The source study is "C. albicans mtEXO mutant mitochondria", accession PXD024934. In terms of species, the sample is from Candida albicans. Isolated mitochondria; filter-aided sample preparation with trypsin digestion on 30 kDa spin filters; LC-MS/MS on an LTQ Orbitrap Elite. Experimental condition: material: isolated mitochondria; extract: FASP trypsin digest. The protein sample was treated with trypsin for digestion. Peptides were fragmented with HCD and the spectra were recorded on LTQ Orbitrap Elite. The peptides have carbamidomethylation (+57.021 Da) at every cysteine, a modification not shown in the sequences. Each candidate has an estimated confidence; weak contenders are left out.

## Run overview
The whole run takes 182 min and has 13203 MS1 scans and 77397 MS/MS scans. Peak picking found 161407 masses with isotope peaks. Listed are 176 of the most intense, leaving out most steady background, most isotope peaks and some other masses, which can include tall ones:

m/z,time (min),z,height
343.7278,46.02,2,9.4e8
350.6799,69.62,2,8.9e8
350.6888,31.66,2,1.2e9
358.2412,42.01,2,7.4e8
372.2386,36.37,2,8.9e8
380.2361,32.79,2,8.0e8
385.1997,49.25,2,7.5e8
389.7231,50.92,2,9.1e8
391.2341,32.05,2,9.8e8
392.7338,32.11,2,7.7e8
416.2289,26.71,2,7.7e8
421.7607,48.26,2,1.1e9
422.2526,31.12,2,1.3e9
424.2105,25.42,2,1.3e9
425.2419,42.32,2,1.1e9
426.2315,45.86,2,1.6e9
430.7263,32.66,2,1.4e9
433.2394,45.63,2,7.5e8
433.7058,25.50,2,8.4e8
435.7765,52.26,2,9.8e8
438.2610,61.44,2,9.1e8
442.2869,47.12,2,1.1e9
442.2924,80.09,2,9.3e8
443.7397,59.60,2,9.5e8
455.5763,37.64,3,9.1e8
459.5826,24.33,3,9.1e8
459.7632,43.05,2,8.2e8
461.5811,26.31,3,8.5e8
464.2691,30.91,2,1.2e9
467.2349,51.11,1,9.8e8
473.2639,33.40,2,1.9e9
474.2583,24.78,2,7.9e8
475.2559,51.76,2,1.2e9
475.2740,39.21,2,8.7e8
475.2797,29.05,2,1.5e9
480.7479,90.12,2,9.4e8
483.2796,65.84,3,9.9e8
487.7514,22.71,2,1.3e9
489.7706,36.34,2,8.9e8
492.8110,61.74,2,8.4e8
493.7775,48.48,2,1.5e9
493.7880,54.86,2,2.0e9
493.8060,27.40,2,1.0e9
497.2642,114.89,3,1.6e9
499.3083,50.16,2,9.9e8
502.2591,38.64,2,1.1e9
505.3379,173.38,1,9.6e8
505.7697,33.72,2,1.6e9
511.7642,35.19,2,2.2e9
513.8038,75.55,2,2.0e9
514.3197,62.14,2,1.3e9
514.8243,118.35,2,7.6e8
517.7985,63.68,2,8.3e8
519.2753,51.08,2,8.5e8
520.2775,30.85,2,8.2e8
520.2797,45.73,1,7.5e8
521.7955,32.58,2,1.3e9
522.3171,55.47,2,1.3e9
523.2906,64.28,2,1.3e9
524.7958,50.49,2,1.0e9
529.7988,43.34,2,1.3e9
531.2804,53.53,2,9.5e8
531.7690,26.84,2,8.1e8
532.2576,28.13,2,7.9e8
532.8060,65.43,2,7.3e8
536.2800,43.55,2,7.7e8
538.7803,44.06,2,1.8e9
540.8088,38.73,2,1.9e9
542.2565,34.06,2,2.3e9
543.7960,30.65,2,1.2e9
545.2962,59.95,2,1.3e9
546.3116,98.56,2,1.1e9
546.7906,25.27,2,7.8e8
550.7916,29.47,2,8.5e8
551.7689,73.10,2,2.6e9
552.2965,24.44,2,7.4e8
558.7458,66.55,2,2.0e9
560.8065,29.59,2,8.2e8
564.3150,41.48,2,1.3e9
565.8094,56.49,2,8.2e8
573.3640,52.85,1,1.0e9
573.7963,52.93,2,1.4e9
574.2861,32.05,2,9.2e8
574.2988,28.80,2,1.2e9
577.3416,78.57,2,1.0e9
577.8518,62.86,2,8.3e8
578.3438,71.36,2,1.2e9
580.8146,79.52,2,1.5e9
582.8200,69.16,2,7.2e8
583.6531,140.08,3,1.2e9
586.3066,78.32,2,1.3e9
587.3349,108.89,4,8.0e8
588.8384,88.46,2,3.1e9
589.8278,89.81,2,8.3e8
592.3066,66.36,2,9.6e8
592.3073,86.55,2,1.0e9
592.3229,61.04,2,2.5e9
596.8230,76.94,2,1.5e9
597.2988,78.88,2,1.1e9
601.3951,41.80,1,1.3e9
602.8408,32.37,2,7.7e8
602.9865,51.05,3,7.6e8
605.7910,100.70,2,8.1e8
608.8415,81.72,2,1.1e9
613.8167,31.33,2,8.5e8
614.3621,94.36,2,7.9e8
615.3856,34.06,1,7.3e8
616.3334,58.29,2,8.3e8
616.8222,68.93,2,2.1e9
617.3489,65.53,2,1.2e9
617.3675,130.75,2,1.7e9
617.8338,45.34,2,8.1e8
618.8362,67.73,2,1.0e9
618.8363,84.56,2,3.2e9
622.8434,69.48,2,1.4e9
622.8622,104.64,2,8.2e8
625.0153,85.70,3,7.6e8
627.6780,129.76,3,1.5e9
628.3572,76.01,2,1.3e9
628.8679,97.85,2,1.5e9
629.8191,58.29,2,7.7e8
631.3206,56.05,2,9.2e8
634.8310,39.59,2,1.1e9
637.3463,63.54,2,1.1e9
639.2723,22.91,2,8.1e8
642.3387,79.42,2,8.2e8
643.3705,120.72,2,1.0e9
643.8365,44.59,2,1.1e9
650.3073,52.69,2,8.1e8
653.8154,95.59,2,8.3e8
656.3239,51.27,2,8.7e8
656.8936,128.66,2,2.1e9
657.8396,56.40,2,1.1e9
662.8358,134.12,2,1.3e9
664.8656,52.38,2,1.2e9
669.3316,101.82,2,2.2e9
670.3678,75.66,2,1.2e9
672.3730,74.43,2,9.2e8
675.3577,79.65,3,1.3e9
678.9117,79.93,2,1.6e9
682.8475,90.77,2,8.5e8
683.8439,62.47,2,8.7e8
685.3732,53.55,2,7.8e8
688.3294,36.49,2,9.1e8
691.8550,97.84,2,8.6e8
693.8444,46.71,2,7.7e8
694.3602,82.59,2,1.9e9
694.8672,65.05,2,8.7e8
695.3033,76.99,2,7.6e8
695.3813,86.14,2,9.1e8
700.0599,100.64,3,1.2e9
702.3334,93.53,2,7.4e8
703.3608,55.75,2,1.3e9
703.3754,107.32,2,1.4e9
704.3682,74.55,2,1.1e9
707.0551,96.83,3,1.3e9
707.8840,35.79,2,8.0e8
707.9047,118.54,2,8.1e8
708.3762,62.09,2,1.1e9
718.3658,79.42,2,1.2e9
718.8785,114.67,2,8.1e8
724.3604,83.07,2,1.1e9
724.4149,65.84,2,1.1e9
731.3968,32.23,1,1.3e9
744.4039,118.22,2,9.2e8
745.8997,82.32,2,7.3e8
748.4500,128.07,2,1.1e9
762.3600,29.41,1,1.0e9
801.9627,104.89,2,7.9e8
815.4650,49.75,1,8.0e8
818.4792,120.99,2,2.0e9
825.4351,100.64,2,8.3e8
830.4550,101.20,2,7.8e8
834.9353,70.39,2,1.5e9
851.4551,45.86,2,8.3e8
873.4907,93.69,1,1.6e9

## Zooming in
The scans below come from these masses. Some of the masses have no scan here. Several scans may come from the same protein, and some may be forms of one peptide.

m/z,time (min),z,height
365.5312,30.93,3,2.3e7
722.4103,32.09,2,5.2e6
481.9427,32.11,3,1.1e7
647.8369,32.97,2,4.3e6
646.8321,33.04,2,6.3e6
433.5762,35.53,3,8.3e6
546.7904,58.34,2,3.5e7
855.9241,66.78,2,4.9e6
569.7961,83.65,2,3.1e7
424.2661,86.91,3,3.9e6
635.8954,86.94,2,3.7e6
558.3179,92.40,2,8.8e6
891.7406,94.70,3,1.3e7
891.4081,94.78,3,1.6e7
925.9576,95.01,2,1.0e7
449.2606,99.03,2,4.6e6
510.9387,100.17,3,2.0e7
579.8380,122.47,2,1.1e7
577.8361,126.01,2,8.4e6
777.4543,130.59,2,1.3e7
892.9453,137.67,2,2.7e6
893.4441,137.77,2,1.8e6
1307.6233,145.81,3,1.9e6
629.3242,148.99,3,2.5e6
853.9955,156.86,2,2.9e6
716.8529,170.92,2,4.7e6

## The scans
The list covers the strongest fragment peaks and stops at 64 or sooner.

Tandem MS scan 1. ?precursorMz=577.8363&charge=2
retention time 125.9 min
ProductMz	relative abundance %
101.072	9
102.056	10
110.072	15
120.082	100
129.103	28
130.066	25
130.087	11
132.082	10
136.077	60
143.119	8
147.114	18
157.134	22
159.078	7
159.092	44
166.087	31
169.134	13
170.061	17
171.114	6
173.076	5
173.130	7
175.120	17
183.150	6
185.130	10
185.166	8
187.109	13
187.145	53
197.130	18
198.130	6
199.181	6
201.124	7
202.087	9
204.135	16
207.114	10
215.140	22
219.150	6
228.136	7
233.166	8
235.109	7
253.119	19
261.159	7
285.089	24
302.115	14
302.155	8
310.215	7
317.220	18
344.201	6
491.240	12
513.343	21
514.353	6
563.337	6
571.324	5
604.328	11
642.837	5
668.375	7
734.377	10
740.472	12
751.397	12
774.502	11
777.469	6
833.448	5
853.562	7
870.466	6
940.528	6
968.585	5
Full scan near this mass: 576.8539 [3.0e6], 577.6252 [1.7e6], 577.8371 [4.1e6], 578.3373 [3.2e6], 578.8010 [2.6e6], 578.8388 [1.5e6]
Interpretation: WDLGGLPVIGK
Reliability: 0.99
Fragment assignments: y1 = 147.114; y2 = 204.135; y3 = 317.220; y5 = 513.343; y8 = 740.472; y9 = 853.562; y10 = 968.585; b2 = 302.115; y1-H2O = 129.103; y1-NH3 = 130.087; y2-NH3 = 187.109; imm W = 159.092

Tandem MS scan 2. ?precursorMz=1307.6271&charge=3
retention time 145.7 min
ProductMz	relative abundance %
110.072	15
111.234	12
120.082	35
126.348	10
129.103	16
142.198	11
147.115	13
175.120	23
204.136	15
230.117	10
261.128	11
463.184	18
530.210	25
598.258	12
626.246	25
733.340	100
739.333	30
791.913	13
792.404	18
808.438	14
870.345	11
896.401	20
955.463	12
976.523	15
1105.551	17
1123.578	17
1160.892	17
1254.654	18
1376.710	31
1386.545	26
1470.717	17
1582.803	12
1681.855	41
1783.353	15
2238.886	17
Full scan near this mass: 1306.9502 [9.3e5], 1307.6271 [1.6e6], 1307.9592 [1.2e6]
Interpretation: ILATHQGSPAFMSQLVPYSDYIIGCDSAYPTDTN(deam)GK as its M+2 isotope
Reliability: 0.90
Fragment assignments: y1 = 147.115; y2 = 204.136; y7 = 733.340; y8 = 896.401; y13 = 1386.545; b8 = 808.438; b10 = 976.523; b11 = 1123.578; b12 = 1254.654; b15 = 1582.803; b15 2+ = 791.913; b16 = 1681.855; y1-H2O = 129.103; PYSD internal = 463.184; PTDTN(deam) internal = 530.210; PYSDY internal = 626.246; PYSDYI internal = 739.333; imm H = 110.072; imm F = 120.082

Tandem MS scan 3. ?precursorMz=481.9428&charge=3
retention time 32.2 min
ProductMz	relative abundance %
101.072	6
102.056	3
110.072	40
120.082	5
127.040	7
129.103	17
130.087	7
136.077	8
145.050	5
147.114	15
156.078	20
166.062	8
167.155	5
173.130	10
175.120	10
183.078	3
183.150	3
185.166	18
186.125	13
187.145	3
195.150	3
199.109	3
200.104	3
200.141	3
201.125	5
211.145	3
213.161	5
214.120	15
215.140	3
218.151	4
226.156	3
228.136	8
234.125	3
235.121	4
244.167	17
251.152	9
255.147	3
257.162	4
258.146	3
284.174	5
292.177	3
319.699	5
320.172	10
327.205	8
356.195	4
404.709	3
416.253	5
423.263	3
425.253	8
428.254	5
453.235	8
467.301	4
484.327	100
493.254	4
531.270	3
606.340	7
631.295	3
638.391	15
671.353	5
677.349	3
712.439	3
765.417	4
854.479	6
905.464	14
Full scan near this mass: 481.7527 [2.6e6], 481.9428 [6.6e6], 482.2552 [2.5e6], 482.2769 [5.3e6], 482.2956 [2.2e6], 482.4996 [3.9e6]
Interpretation: VLNVIPHSTAHQK
Reliability: 0.99
Fragment assignments: y1 = 147.114; y6 = 671.353; y7 2+ = 404.709; y8 = 905.464; y8 2+ = 453.235; b2 = 213.161; b3 = 327.205; y1-H2O = 129.103; y1-NH3 = 130.087; y2-H2O = 257.162; y2-NH3 = 258.146; b2-H2O = 195.150; a2 = 185.166; PHSTAH internal = 631.295; imm Q = 101.072; imm H = 110.072

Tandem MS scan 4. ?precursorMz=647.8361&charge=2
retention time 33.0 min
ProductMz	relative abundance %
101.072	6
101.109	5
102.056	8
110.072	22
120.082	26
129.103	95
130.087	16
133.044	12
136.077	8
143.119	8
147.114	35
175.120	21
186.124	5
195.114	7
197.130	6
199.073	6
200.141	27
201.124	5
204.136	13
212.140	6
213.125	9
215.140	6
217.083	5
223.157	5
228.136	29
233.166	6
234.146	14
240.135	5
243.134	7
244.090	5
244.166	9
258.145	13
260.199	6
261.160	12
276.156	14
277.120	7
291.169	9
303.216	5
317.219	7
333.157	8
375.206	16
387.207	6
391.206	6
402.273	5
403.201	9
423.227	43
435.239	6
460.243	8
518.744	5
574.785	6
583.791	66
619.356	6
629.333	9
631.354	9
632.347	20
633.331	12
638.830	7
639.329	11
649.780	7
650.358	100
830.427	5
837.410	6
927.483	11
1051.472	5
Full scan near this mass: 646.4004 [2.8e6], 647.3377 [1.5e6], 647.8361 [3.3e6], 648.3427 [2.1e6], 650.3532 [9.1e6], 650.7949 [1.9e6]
Interpretation: KLEFNSNPESK as its M+2 isotope
Reliability: 0.85
Other possibilities: other (confidence 0.15)
Fragment assignments: y1 = 147.114; y2 = 234.146; y4 = 460.243; y9 = 1051.472; b5 = 632.347; y1-H2O = 129.103; y1-NH3 = 130.087; a1 = 101.109; imm E = 102.056; imm F = 120.082

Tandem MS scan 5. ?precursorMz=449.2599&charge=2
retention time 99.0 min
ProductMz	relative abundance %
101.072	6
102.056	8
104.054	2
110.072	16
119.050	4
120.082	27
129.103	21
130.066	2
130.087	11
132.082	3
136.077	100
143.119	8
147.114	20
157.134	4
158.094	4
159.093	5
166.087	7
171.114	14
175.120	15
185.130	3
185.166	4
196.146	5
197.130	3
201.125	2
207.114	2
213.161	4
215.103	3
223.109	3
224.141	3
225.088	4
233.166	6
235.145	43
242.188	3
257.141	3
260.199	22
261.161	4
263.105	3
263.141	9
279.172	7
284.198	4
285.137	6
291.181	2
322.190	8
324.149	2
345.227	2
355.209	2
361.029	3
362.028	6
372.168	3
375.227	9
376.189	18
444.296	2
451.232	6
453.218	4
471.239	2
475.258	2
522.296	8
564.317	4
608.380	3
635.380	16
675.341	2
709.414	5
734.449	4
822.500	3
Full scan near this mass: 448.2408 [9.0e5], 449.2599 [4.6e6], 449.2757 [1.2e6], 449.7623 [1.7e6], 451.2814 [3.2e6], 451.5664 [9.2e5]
Interpretation: YVIFDLK
Reliability: 0.99
Fragment assignments: y1 = 147.114; y2 = 260.199; y3 = 375.227; y4 = 522.296; y5 = 635.380; y6 = 734.449; b2 = 263.141; y1-H2O = 129.103; y1-NH3 = 130.087; y2-H2O = 242.188; a2 = 235.145; VI-CO internal = 185.166; VI internal = 213.161; IF-CO internal = 233.166; IF internal = 261.161; FD internal = 263.105; IFD internal = 376.189; VIFD internal = 475.258; imm F = 120.082; imm Y = 136.077

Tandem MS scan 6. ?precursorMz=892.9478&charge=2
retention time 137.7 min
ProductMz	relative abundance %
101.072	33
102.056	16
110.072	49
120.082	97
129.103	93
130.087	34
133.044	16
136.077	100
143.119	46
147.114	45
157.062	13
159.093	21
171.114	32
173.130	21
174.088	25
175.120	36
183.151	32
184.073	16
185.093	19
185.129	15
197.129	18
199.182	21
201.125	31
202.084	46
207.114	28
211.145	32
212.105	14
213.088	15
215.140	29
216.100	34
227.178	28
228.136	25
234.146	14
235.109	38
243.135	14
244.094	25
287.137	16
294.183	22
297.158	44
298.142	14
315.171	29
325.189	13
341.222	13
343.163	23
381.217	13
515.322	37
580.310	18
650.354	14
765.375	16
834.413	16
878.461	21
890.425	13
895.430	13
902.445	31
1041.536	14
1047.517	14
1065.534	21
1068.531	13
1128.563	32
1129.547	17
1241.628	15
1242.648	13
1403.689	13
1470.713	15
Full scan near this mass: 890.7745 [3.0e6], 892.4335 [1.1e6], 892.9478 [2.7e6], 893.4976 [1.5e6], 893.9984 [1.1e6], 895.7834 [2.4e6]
Interpretation: NSINDLSYLDNELFK
Reliability: 0.99
Fragment assignments: y1 = 147.114; y2 = 294.183; y5 = 650.354; y6 = 765.375; y7 = 878.461; y8 = 1041.536; y9 = 1128.563; y10 = 1241.628; y12 = 1470.713; b2 = 202.084; b3 = 315.171; y1-H2O = 129.103; y1-NH3 = 130.087; b2-H2O = 184.073; b3-H2O = 297.158; b3-NH3 = 298.142; a2 = 174.088; IND internal = 343.163; imm E = 102.056; imm F = 120.082; imm Y = 136.077

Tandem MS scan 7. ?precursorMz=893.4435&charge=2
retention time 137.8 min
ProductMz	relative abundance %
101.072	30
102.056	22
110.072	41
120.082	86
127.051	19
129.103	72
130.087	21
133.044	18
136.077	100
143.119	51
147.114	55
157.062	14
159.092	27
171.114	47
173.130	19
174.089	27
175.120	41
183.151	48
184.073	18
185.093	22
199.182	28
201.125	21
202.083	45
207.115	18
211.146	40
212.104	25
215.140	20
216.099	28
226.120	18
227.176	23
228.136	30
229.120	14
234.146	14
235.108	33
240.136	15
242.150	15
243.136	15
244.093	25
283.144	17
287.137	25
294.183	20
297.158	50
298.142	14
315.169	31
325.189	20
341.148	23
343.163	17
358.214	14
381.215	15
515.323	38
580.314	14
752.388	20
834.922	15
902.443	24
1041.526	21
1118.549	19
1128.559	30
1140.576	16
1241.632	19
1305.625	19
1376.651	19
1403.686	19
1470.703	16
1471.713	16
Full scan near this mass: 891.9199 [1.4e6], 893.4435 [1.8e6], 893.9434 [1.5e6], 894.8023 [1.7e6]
Interpretation: NSINDLSYLDNELFK as its M+1 isotope
Reliability: 0.98
Fragment assignments: y1 = 147.114; y2 = 294.183; y8 = 1041.526; y9 = 1128.559; y10 = 1241.632; y12 = 1470.703; b2 = 202.083; b3 = 315.169; y1-H2O = 129.103; y1-NH3 = 130.087; b2-H2O = 184.073; b3-H2O = 297.158; b3-NH3 = 298.142; a2 = 174.089; IND internal = 343.163; imm E = 102.056; imm F = 120.082; imm Y = 136.077; y12 isotope = 1471.713

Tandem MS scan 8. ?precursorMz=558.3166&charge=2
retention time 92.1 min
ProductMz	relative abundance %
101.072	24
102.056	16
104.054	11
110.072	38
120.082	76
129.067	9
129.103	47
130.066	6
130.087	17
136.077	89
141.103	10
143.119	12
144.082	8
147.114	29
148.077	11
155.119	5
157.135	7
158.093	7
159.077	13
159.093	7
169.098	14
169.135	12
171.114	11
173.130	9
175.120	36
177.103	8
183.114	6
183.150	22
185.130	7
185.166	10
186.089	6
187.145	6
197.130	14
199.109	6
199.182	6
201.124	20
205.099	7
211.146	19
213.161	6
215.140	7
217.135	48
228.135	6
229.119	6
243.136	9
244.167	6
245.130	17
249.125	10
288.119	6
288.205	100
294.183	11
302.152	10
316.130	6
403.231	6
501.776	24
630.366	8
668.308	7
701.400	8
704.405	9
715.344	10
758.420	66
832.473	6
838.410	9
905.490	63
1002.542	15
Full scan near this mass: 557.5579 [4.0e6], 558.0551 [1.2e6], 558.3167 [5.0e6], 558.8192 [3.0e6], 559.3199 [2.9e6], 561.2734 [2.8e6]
Interpretation: IPFGANIDIR
Reliability: 0.99
Fragment assignments: y1 = 175.120; y2 = 288.205; y3 = 403.231; y5 = 630.366; y6 = 701.400; y7 = 758.420; y8 = 905.490; y9 = 1002.542; y9 2+ = 501.776; b2 = 211.146; y1-NH3 = 158.093; a2 = 183.150; PFG internal = 302.152; imm F = 120.082

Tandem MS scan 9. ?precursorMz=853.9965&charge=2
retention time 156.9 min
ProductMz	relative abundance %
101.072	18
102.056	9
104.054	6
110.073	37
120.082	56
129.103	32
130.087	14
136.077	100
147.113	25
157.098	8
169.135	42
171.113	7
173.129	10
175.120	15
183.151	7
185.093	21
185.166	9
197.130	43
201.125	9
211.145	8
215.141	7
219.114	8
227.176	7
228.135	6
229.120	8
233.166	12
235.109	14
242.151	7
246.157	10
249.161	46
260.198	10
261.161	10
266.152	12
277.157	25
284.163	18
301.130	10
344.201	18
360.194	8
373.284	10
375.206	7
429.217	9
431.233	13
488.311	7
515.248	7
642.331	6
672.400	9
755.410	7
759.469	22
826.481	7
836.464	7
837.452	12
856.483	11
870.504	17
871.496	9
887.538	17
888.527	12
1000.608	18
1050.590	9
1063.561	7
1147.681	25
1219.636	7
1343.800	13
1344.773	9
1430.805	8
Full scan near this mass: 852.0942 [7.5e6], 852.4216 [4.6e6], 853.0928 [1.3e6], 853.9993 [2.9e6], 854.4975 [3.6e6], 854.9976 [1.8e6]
Interpretation: LYSPVFIQGTIDLLK
Reliability: 0.99
Fragment assignments: y1 = 147.113; y2 = 260.198; y3 = 373.284; y4 = 488.311; y7 = 759.469; y9 = 1000.608; y10 = 1147.681; y12 = 1343.800; y12 2+ = 672.400; b2 = 277.157; y1-H2O = 129.103; y1-NH3 = 130.087; y8-NH3 = 870.504; a2 = 249.161; SP-CO internal = 157.098; PV-CO internal = 169.135; SP internal = 185.093; PV internal = 197.130; ID-CO internal = 201.125; TI internal = 215.141; LL internal = 227.176; ID internal = 229.120; FI-CO internal = 233.166; IQ internal = 242.151; FI internal = 261.161; SPV-H2O internal = 266.152; SPV internal = 284.163; PVF internal = 344.201; SPVF internal = 431.233; imm Q = 101.072; imm F = 120.082; imm Y = 136.077

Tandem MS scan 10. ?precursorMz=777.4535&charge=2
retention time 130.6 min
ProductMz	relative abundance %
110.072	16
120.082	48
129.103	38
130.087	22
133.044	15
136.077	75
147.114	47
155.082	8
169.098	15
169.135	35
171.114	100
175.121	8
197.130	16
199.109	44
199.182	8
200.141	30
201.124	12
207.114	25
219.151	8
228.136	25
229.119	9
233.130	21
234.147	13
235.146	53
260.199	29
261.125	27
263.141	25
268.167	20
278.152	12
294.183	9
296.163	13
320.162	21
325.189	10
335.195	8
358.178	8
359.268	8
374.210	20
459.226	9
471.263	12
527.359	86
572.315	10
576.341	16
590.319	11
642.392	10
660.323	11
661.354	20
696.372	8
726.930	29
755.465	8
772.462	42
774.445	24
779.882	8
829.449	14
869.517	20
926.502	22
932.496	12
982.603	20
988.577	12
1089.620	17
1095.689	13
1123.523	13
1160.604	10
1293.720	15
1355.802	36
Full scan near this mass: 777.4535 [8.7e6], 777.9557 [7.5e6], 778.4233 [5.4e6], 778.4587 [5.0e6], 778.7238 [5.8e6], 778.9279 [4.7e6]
Interpretation: TPPYLINLDPAVLK
Reliability: 0.99
Fragment assignments: y1 = 147.114; y2 = 260.199; y3 = 359.268; y5 = 527.359; y6 = 642.392; y7 = 755.465; y8 = 869.517; y9 = 982.603; y10 = 1095.689; y12 = 1355.802; y13 2+ = 726.930; b2 = 199.109; b3 = 296.163; b4 = 459.226; b5 = 572.315; y1-H2O = 129.103; y1-NH3 = 130.087; b3-H2O = 278.152; a2 = 171.114; a3 = 268.167; PA internal = 169.098; IN-CO internal = 200.141; LD-CO internal = 201.124; IN internal = 228.136; LD internal = 229.119; PY-CO internal = 233.130; PY internal = 261.125; PPY internal = 358.178; PYL internal = 374.210; PPYL internal = 471.263; imm Y = 136.077
Likely interfering peptide: VYGFTTLLANEISK/2 at m/z 778.43, with y2 = 234.147; b2 = 263.141; b3 = 320.162; y5 = 590.319; y6 = 661.354; y7 = 774.445; y9 = 988.577; y10 = 1089.620; y12 = 1293.720

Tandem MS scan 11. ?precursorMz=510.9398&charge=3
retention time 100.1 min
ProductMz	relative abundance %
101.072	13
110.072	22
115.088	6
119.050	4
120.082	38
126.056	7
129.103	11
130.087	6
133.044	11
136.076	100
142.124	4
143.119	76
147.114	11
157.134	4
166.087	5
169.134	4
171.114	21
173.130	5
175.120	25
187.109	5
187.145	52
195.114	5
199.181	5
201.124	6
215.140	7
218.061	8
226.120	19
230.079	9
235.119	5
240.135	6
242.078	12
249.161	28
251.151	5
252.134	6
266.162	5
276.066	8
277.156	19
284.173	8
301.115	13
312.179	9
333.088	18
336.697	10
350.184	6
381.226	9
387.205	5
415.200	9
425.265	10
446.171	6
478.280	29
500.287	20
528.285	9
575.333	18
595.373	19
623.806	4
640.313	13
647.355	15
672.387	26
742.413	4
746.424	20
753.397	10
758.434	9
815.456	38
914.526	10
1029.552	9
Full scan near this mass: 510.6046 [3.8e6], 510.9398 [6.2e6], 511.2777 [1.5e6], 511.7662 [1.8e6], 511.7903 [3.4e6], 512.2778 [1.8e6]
Interpretation: GILGCDVGYGLLHR as its M+1 isotope
Reliability: 0.99
Fragment assignments: y1 = 175.120; y2 = 312.179; y3 = 425.265; y5 = 595.373; y6 = 758.434; y7 = 815.456; y8 = 914.526; y9 = 1029.552; y11 2+ = 623.806; b2 = 171.114; a2 = 143.119; GCD internal = 333.088; LGCD internal = 446.171; imm H = 110.072; imm C(cam) = 133.044; imm Y = 136.076

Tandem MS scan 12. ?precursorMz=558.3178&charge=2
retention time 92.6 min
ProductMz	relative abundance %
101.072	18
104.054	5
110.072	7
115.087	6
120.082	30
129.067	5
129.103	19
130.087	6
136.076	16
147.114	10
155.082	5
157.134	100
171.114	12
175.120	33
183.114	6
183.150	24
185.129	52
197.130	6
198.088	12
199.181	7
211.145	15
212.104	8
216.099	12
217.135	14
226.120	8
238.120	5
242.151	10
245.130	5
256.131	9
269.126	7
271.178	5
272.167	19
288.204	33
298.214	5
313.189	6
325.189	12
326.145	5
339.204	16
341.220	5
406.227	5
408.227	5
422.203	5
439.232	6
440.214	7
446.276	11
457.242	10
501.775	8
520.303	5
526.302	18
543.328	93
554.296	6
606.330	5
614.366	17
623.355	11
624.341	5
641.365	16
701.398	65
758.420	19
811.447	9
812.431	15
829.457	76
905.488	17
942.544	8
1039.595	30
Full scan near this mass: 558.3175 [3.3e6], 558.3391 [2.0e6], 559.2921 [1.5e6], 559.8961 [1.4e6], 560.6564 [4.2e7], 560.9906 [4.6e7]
Same precursor as scan 8. The peaks in common include scan 8's b2, y1, y2, y6, y7, y8 and y9 2+.
Interpretation: IPFGANIDIR
Reliability: 0.99
Fragment assignments: y1 = 175.120; y2 = 288.204; y6 = 701.398; y7 = 758.420; y8 = 905.488; y9 2+ = 501.775; b2 = 211.145; y2-NH3 = 271.178; a2 = 183.150; imm F = 120.082

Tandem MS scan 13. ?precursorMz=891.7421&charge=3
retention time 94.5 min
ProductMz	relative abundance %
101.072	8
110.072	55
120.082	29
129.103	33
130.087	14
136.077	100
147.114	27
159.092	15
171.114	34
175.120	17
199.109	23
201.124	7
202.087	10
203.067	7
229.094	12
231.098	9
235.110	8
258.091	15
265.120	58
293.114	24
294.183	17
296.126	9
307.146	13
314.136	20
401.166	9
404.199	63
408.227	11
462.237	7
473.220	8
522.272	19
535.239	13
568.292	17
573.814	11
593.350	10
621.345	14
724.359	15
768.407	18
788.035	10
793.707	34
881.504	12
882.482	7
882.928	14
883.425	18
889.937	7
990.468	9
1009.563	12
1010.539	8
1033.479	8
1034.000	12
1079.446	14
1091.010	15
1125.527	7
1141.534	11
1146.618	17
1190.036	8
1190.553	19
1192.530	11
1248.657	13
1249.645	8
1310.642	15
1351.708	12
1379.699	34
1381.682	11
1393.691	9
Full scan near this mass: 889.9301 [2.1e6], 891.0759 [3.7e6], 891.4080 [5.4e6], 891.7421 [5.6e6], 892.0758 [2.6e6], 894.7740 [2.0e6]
Interpretation: YEPTDSSNNSDESVHQLFVNNFK as its M+2 isotope
Reliability: 0.85
Other possibilities: YEPTDSSNN(deam)SDESVHQLFVNNFK as its M+1 isotope (confidence 0.10)
Fragment assignments (best match): y1 = 147.114; y2 = 294.183; y3 = 408.227; y4 = 522.272; y5 = 621.345; y6 = 768.407; y7 = 881.504; y8 = 1009.563; y9 = 1146.618; y9 2+ = 573.814; y18 2+ = 1033.479; y19 2+ = 1091.010; y20 2+ = 1141.534; y21 2+ = 1190.036; y21 3+ = 793.707; b2 = 293.114; y1-H2O = 129.103; y1-NH3 = 130.087; a2 = 265.120; PT-CO internal = 171.114; PT internal = 199.109; DS internal = 203.067; NN internal = 229.094; PTD-H2O internal = 296.126; PTD internal = 314.136; imm Q = 101.072; imm H = 110.072; imm F = 120.082; imm Y = 136.077

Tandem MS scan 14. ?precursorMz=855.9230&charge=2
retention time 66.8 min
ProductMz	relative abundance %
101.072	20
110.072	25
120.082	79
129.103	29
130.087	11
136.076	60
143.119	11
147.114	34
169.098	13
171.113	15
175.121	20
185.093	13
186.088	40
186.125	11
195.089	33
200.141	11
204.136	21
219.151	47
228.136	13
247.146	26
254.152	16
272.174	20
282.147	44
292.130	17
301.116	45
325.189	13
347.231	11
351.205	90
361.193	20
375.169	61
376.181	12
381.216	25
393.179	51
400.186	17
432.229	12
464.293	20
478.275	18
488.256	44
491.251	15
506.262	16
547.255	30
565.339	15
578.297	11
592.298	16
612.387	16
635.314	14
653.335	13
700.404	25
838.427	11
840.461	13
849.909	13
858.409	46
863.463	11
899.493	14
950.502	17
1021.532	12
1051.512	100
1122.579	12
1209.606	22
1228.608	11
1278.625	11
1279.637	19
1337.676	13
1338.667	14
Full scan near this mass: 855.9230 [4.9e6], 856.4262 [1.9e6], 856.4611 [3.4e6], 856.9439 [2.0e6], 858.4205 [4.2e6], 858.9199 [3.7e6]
Interpretation: FVNADIPAYQTSQEK
Reliability: 0.99
Fragment assignments: y1 = 147.114; y4 = 491.251; y5 = 592.298; y9 = 1051.512; y11 = 1279.637; b2 = 247.146; b3 = 361.193; b4 = 432.229; b5 = 547.255; y1-H2O = 129.103; y1-NH3 = 130.087; a2 = 219.151; NAD internal = 301.116; YQT-H2O internal = 375.169; YQT internal = 393.179; VNAD internal = 400.186; imm Q = 101.072; imm F = 120.082; imm Y = 136.076

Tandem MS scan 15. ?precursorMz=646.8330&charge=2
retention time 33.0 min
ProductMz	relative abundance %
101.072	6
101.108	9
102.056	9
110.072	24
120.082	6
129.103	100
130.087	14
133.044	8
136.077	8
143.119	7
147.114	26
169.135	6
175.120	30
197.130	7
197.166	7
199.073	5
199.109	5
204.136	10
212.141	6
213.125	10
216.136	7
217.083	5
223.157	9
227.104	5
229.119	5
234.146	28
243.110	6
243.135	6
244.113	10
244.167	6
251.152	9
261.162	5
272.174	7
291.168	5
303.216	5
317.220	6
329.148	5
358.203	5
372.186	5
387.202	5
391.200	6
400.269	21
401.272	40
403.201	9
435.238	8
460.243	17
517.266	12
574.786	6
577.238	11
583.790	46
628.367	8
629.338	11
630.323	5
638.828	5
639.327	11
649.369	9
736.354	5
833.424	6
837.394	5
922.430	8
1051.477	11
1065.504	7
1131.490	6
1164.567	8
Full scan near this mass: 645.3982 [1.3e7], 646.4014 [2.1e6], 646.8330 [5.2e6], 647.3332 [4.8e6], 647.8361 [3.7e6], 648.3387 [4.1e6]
Interpretation: KLEFNSNPESK
Reliability: 0.99
Fragment assignments: y1 = 147.114; y2 = 234.146; y4 = 460.243; y8 = 922.430; y9 = 1051.477; y10 = 1164.567; b7 = 833.424; y1-H2O = 129.103; y1-NH3 = 130.087; y2-H2O = 216.136; a1 = 101.108; imm E = 102.056; imm F = 120.082

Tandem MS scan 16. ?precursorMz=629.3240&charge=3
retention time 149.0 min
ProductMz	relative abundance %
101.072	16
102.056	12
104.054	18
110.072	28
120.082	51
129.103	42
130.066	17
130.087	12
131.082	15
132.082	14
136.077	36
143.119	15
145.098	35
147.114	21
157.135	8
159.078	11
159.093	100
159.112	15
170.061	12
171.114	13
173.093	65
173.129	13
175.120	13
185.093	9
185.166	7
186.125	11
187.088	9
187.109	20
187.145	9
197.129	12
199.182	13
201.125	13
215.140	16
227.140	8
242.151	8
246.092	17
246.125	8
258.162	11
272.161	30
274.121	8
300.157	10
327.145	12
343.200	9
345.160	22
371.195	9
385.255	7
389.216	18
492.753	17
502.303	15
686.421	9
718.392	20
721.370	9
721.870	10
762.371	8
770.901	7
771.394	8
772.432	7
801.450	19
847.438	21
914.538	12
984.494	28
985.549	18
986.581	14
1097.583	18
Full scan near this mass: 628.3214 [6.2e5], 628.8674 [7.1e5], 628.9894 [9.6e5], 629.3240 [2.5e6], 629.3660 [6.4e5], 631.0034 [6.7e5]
Interpretation: ASWVMNVLHEGFELPR as its M+1 isotope
Reliability: 0.99
Fragment assignments: y1 = 175.120; y3 = 385.255; y6 = 718.392; y7 = 847.438; y8 = 984.494; y8 2+ = 492.753; y9 = 1097.583; y12 2+ = 721.370; y13 2+ = 770.901; b2 = 159.078; b3 = 345.160; b3-H2O = 327.145; a2 = 131.082; imm E = 102.056; imm M = 104.054; imm H = 110.072; imm F = 120.082; imm W = 159.093; y12 2+ isotope = 721.870

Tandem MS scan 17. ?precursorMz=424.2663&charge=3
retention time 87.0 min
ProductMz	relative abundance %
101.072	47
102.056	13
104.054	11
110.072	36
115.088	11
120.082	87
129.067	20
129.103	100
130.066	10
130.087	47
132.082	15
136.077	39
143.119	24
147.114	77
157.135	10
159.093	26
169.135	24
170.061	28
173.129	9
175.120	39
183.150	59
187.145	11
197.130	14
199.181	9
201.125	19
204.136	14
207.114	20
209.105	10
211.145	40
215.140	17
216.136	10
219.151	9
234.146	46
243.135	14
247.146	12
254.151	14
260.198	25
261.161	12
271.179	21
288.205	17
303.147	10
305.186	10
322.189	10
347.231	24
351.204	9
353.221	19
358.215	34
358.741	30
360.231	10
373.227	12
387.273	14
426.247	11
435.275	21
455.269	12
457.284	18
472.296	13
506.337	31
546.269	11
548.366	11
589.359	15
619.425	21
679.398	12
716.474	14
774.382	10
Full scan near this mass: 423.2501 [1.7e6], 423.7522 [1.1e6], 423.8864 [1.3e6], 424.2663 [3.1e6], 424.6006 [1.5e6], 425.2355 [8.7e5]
Interpretation: FKPVPIEILSK
Reliability: 0.99
Fragment assignments: y1 = 147.114; y2 = 234.146; y3 = 347.231; y5 = 589.359; b3 = 373.227; b4 = 472.296; y1-H2O = 129.103; y1-NH3 = 130.087; y2-H2O = 216.136; b4-NH3 = 455.269; imm E = 102.056; imm F = 120.082

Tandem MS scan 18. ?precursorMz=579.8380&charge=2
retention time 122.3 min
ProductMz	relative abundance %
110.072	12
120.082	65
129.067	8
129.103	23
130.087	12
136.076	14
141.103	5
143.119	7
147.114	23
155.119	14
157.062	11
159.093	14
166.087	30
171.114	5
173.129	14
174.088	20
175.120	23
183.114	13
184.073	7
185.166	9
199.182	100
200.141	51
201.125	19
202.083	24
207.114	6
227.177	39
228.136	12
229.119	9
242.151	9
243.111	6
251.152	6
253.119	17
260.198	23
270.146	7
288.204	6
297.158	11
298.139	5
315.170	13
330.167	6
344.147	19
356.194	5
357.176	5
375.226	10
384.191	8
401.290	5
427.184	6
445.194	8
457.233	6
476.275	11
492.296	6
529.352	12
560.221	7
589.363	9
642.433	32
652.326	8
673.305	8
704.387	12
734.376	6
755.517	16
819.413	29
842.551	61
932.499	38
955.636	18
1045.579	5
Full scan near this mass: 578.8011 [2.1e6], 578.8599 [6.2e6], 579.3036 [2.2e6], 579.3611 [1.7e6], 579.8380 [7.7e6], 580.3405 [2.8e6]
Interpretation: LLIDDLTDLK
Reliability: 0.99
Fragment assignments: y1 = 147.114; y2 = 260.198; y3 = 375.226; y4 = 476.275; y5 = 589.363; y6 = 704.387; y7 = 819.413; y8 = 932.499; y9 = 1045.579; b2 = 227.177; y1-H2O = 129.103; y1-NH3 = 130.087; a2 = 199.182; DLT internal = 330.167; IDD internal = 344.147; DDLT internal = 445.194; LIDD internal = 457.233
Likely interfering peptide: NSLSIIQLIR/2 at m/z 578.86, with y1 = 175.120; b2 = 202.083; y2 = 288.204; b3 = 315.170; y3 = 401.290; y4 = 529.352; y5 = 642.433; y6 = 755.517; y7 = 842.551; y8 = 955.636

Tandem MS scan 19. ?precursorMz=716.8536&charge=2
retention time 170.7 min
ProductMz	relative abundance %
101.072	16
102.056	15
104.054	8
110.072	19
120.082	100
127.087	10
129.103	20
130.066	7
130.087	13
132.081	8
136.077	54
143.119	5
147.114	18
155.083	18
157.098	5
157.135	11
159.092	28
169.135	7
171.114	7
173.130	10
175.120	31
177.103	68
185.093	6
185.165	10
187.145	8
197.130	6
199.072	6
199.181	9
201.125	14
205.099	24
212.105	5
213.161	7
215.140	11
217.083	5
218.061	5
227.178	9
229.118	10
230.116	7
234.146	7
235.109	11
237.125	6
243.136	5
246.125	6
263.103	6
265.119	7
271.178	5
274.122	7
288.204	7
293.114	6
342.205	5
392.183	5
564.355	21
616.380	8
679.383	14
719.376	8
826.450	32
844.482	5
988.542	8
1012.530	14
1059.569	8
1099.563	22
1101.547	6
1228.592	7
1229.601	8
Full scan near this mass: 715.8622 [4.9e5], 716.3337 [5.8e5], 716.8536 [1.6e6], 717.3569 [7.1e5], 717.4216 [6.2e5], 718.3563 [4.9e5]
Interpretation: GFESWFDYIIR
Reliability: 0.99
Fragment assignments: y1 = 175.120; y2 = 288.204; y4 = 564.355; y5 = 679.383; y6 = 826.450; y7 = 1012.530; y8 = 1099.563; y9 = 1228.592; b2 = 205.099; y2-NH3 = 271.178; a2 = 177.103; ES-H2O internal = 199.072; II-CO internal = 199.181; ES internal = 217.083; II internal = 227.178; FD-CO internal = 235.109; SW-CO internal = 246.125; FD internal = 263.103; SW internal = 274.122; DYI internal = 392.183; imm E = 102.056; imm F = 120.082; imm Y = 136.077; imm W = 159.092; y9 isotope = 1229.601

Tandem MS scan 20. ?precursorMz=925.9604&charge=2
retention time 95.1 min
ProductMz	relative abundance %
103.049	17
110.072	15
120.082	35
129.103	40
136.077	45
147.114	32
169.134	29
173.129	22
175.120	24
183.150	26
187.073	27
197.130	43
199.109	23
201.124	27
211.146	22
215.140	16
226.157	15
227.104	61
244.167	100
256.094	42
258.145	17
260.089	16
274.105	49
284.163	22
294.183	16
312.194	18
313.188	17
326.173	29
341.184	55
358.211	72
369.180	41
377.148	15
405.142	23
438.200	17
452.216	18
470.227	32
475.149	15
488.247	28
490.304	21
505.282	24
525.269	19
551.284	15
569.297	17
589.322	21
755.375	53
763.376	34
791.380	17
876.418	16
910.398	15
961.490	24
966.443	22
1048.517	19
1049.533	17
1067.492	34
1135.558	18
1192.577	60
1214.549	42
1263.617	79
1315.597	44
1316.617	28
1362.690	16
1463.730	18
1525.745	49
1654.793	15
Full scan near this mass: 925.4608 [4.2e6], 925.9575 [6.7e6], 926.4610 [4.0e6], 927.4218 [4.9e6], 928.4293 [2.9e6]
Interpretation: VPEPLTFTNCSDLTTR
Reliability: 0.98
Fragment assignments: y1 = 175.120; y4 = 490.304; y8 = 966.443; y9 = 1067.492; y10 = 1214.549; y11 = 1315.597; y13 = 1525.745; y13 2+ = 763.376; y14 = 1654.793; y15 2+ = 876.418; b2 = 197.130; b3 = 326.173; a2 = 169.134; PLT-H2O internal = 294.183; PLT internal = 312.194; imm F = 120.082

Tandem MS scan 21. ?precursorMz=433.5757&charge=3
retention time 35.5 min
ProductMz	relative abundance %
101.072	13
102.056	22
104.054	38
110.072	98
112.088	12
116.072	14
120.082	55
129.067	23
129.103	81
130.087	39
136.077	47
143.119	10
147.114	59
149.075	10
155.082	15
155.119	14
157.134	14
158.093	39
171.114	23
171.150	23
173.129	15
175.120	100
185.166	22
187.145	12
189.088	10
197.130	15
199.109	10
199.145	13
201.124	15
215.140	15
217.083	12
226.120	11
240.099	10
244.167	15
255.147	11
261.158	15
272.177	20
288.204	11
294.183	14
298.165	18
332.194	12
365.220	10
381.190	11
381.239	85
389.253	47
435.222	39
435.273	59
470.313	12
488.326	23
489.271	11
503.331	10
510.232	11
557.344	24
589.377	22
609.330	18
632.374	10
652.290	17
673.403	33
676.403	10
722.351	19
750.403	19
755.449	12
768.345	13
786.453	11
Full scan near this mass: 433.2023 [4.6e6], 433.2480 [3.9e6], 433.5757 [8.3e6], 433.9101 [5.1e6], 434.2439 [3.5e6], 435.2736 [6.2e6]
Interpretation: HKEDLSTVTLR
Reliability: 0.98
Fragment assignments: y1 = 175.120; y2 = 288.204; y3 = 389.253; y4 = 488.326; y5 = 589.377; y6 = 676.403; b4 = 510.232; y1-NH3 = 158.093; y4-H2O = 470.313; imm E = 102.056; imm H = 110.072; imm R-NH3 = 112.088

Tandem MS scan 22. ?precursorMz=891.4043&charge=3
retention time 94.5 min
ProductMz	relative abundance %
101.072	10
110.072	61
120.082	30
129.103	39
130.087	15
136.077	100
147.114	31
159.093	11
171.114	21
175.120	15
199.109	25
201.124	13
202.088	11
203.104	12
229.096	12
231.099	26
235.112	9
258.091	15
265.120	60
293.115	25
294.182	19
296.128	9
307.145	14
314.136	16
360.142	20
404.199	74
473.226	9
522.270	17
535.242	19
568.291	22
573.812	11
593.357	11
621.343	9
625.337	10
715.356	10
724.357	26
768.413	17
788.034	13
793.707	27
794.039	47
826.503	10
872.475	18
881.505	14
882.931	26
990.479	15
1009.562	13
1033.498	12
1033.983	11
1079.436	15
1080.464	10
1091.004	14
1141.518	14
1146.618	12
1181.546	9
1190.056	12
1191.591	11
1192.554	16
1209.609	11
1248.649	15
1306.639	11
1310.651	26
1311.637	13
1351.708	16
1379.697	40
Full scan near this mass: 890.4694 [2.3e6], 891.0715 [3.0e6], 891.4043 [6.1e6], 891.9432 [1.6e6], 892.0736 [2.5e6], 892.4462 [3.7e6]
Interpretation: YEPTDSSNNSDESVHQLFVNNFK as its M+1 isotope
Reliability: 0.95
Fragment assignments: y1 = 147.114; y2 = 294.182; y4 = 522.270; y5 = 621.343; y6 = 768.413; y7 = 881.505; y8 = 1009.562; y9 = 1146.618; y9 2+ = 573.812; y18 2+ = 1033.498; y19 2+ = 1091.004; y20 2+ = 1141.518; y21 2+ = 1190.056; y21 3+ = 793.707; b2 = 293.115; y1-H2O = 129.103; y1-NH3 = 130.087; y21-NH3 2+ = 1181.546; a2 = 265.120; PTD-H2O internal = 296.128; PTD internal = 314.136; imm Q = 101.072; imm H = 110.072; imm F = 120.082; imm Y = 136.077; y21 3+ isotope = 794.039

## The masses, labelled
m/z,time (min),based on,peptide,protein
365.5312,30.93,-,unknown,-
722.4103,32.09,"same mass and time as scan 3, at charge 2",VLNVIPHSTAHQK,GRASP55/65 PDZ-like domain family protein (A0A8H6BU27)
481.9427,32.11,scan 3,VLNVIPHSTAHQK,GRASP55/65 PDZ-like domain family protein (A0A8H6BU27)
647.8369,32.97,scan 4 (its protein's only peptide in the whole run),KLEFNSNPESK as its M+2 isotope,Brl1/Brr6 domain-containing protein (A0A1D8PKQ4) (rests on one peptide)
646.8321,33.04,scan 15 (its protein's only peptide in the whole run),KLEFNSNPESK,Brl1/Brr6 domain-containing protein (A0A1D8PKQ4) (rests on one peptide)
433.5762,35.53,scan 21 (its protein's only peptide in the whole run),HKEDLSTVTLR,Apyrase (Q5A1A4) (rests on one peptide)
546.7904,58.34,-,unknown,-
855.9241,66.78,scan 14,FVNADIPAYQTSQEK,STAS domain-containing protein (Q59RH2)
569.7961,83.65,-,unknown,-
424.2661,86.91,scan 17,FKPVPIEILSK,HECT-type E3 ubiquitin transferase (A0A1D8PL41)
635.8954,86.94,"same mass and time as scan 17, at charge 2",FKPVPIEILSK,HECT-type E3 ubiquitin transferase (A0A1D8PL41)
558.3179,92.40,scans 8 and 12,IPFGANIDIR,GPN-loop GTPase (A0A1D8PR52)
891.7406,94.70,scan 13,YEPTDSSNNSDESVHQLFVNNFK as its M+2 isotope,GRASP55/65 PDZ-like domain family protein (A0A8H6BU27)
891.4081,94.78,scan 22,YEPTDSSNNSDESVHQLFVNNFK as its M+1 isotope,GRASP55/65 PDZ-like domain family protein (A0A8H6BU27)
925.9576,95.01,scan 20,VPEPLTFTNCSDLTTR,STAS domain-containing protein (Q59RH2)
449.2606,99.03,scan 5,YVIFDLK,STAS domain-containing protein (Q59RH2)
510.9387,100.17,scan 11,GILGCDVGYGLLHR as its M+1 isotope,GRASP55/65 PDZ-like domain family protein (A0A8H6BU27)
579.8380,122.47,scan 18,LLIDDLTDLK,STAS domain-containing protein (Q59RH2)
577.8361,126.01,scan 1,WDLGGLPVIGK,STAS domain-containing protein (Q59RH2)
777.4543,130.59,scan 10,TPPYLINLDPAVLK,GPN-loop GTPase (A0A1D8PR52)
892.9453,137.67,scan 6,NSINDLSYLDNELFK,HECT-type E3 ubiquitin transferase (A0A1D8PL41)
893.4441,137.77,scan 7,NSINDLSYLDNELFK as its M+1 isotope,HECT-type E3 ubiquitin transferase (A0A1D8PL41)
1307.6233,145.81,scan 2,ILATHQGSPAFMSQLVPYSDYIIGCDSAYPTDTN(deam)GK as its M+2 isotope,GRASP55/65 PDZ-like domain family protein (A0A8H6BU27)
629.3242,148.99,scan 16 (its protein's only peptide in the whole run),ASWVMNVLHEGFELPR as its M+1 isotope,Apyrase (Q5A1A4) (rests on one peptide)
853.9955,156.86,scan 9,LYSPVFIQGTIDLLK,HECT-type E3 ubiquitin transferase (A0A1D8PL41)
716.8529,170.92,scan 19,GFESWFDYIIR,GRASP55/65 PDZ-like domain family protein (A0A8H6BU27)

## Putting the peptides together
- Scans 1, 5, 14, 18 and 20: 5 peptides of STAS domain-containing protein (CAALFM_C604550CA, Q59RH2). These scans cover residues 326-336, 542-556, 589-604, 631-637 and 687-696 of its 757 residues.
- Scans 2, 3, 11, 13, 19 and 22: 5 peptides of GRASP55/65 PDZ-like domain family protein (FOB64_006379, A0A8H6BU27). These scans cover residues 42-65, 146-168, 188-223 and 286-299 of its 384 residues.
- Scans 6, 7, 9 and 17: 3 peptides of HECT-type E3 ubiquitin transferase (CAALFM_C400500WA, A0A1D8PL41). These scans cover residues 328-342, 550-560 and 743-757 of its 972 residues.
- Scans 8, 10 and 12: 2 peptides of GPN-loop GTPase (CAALFM_C702460CA, A0A1D8PR52). These scans cover residues 71-94 of its 425 residues.
- Scans 16 and 21: 2 peptides of Apyrase (CAALFM_C406230CA, Q5A1A4). These scans cover residues 212-222 and 401-416 of its 695 residues.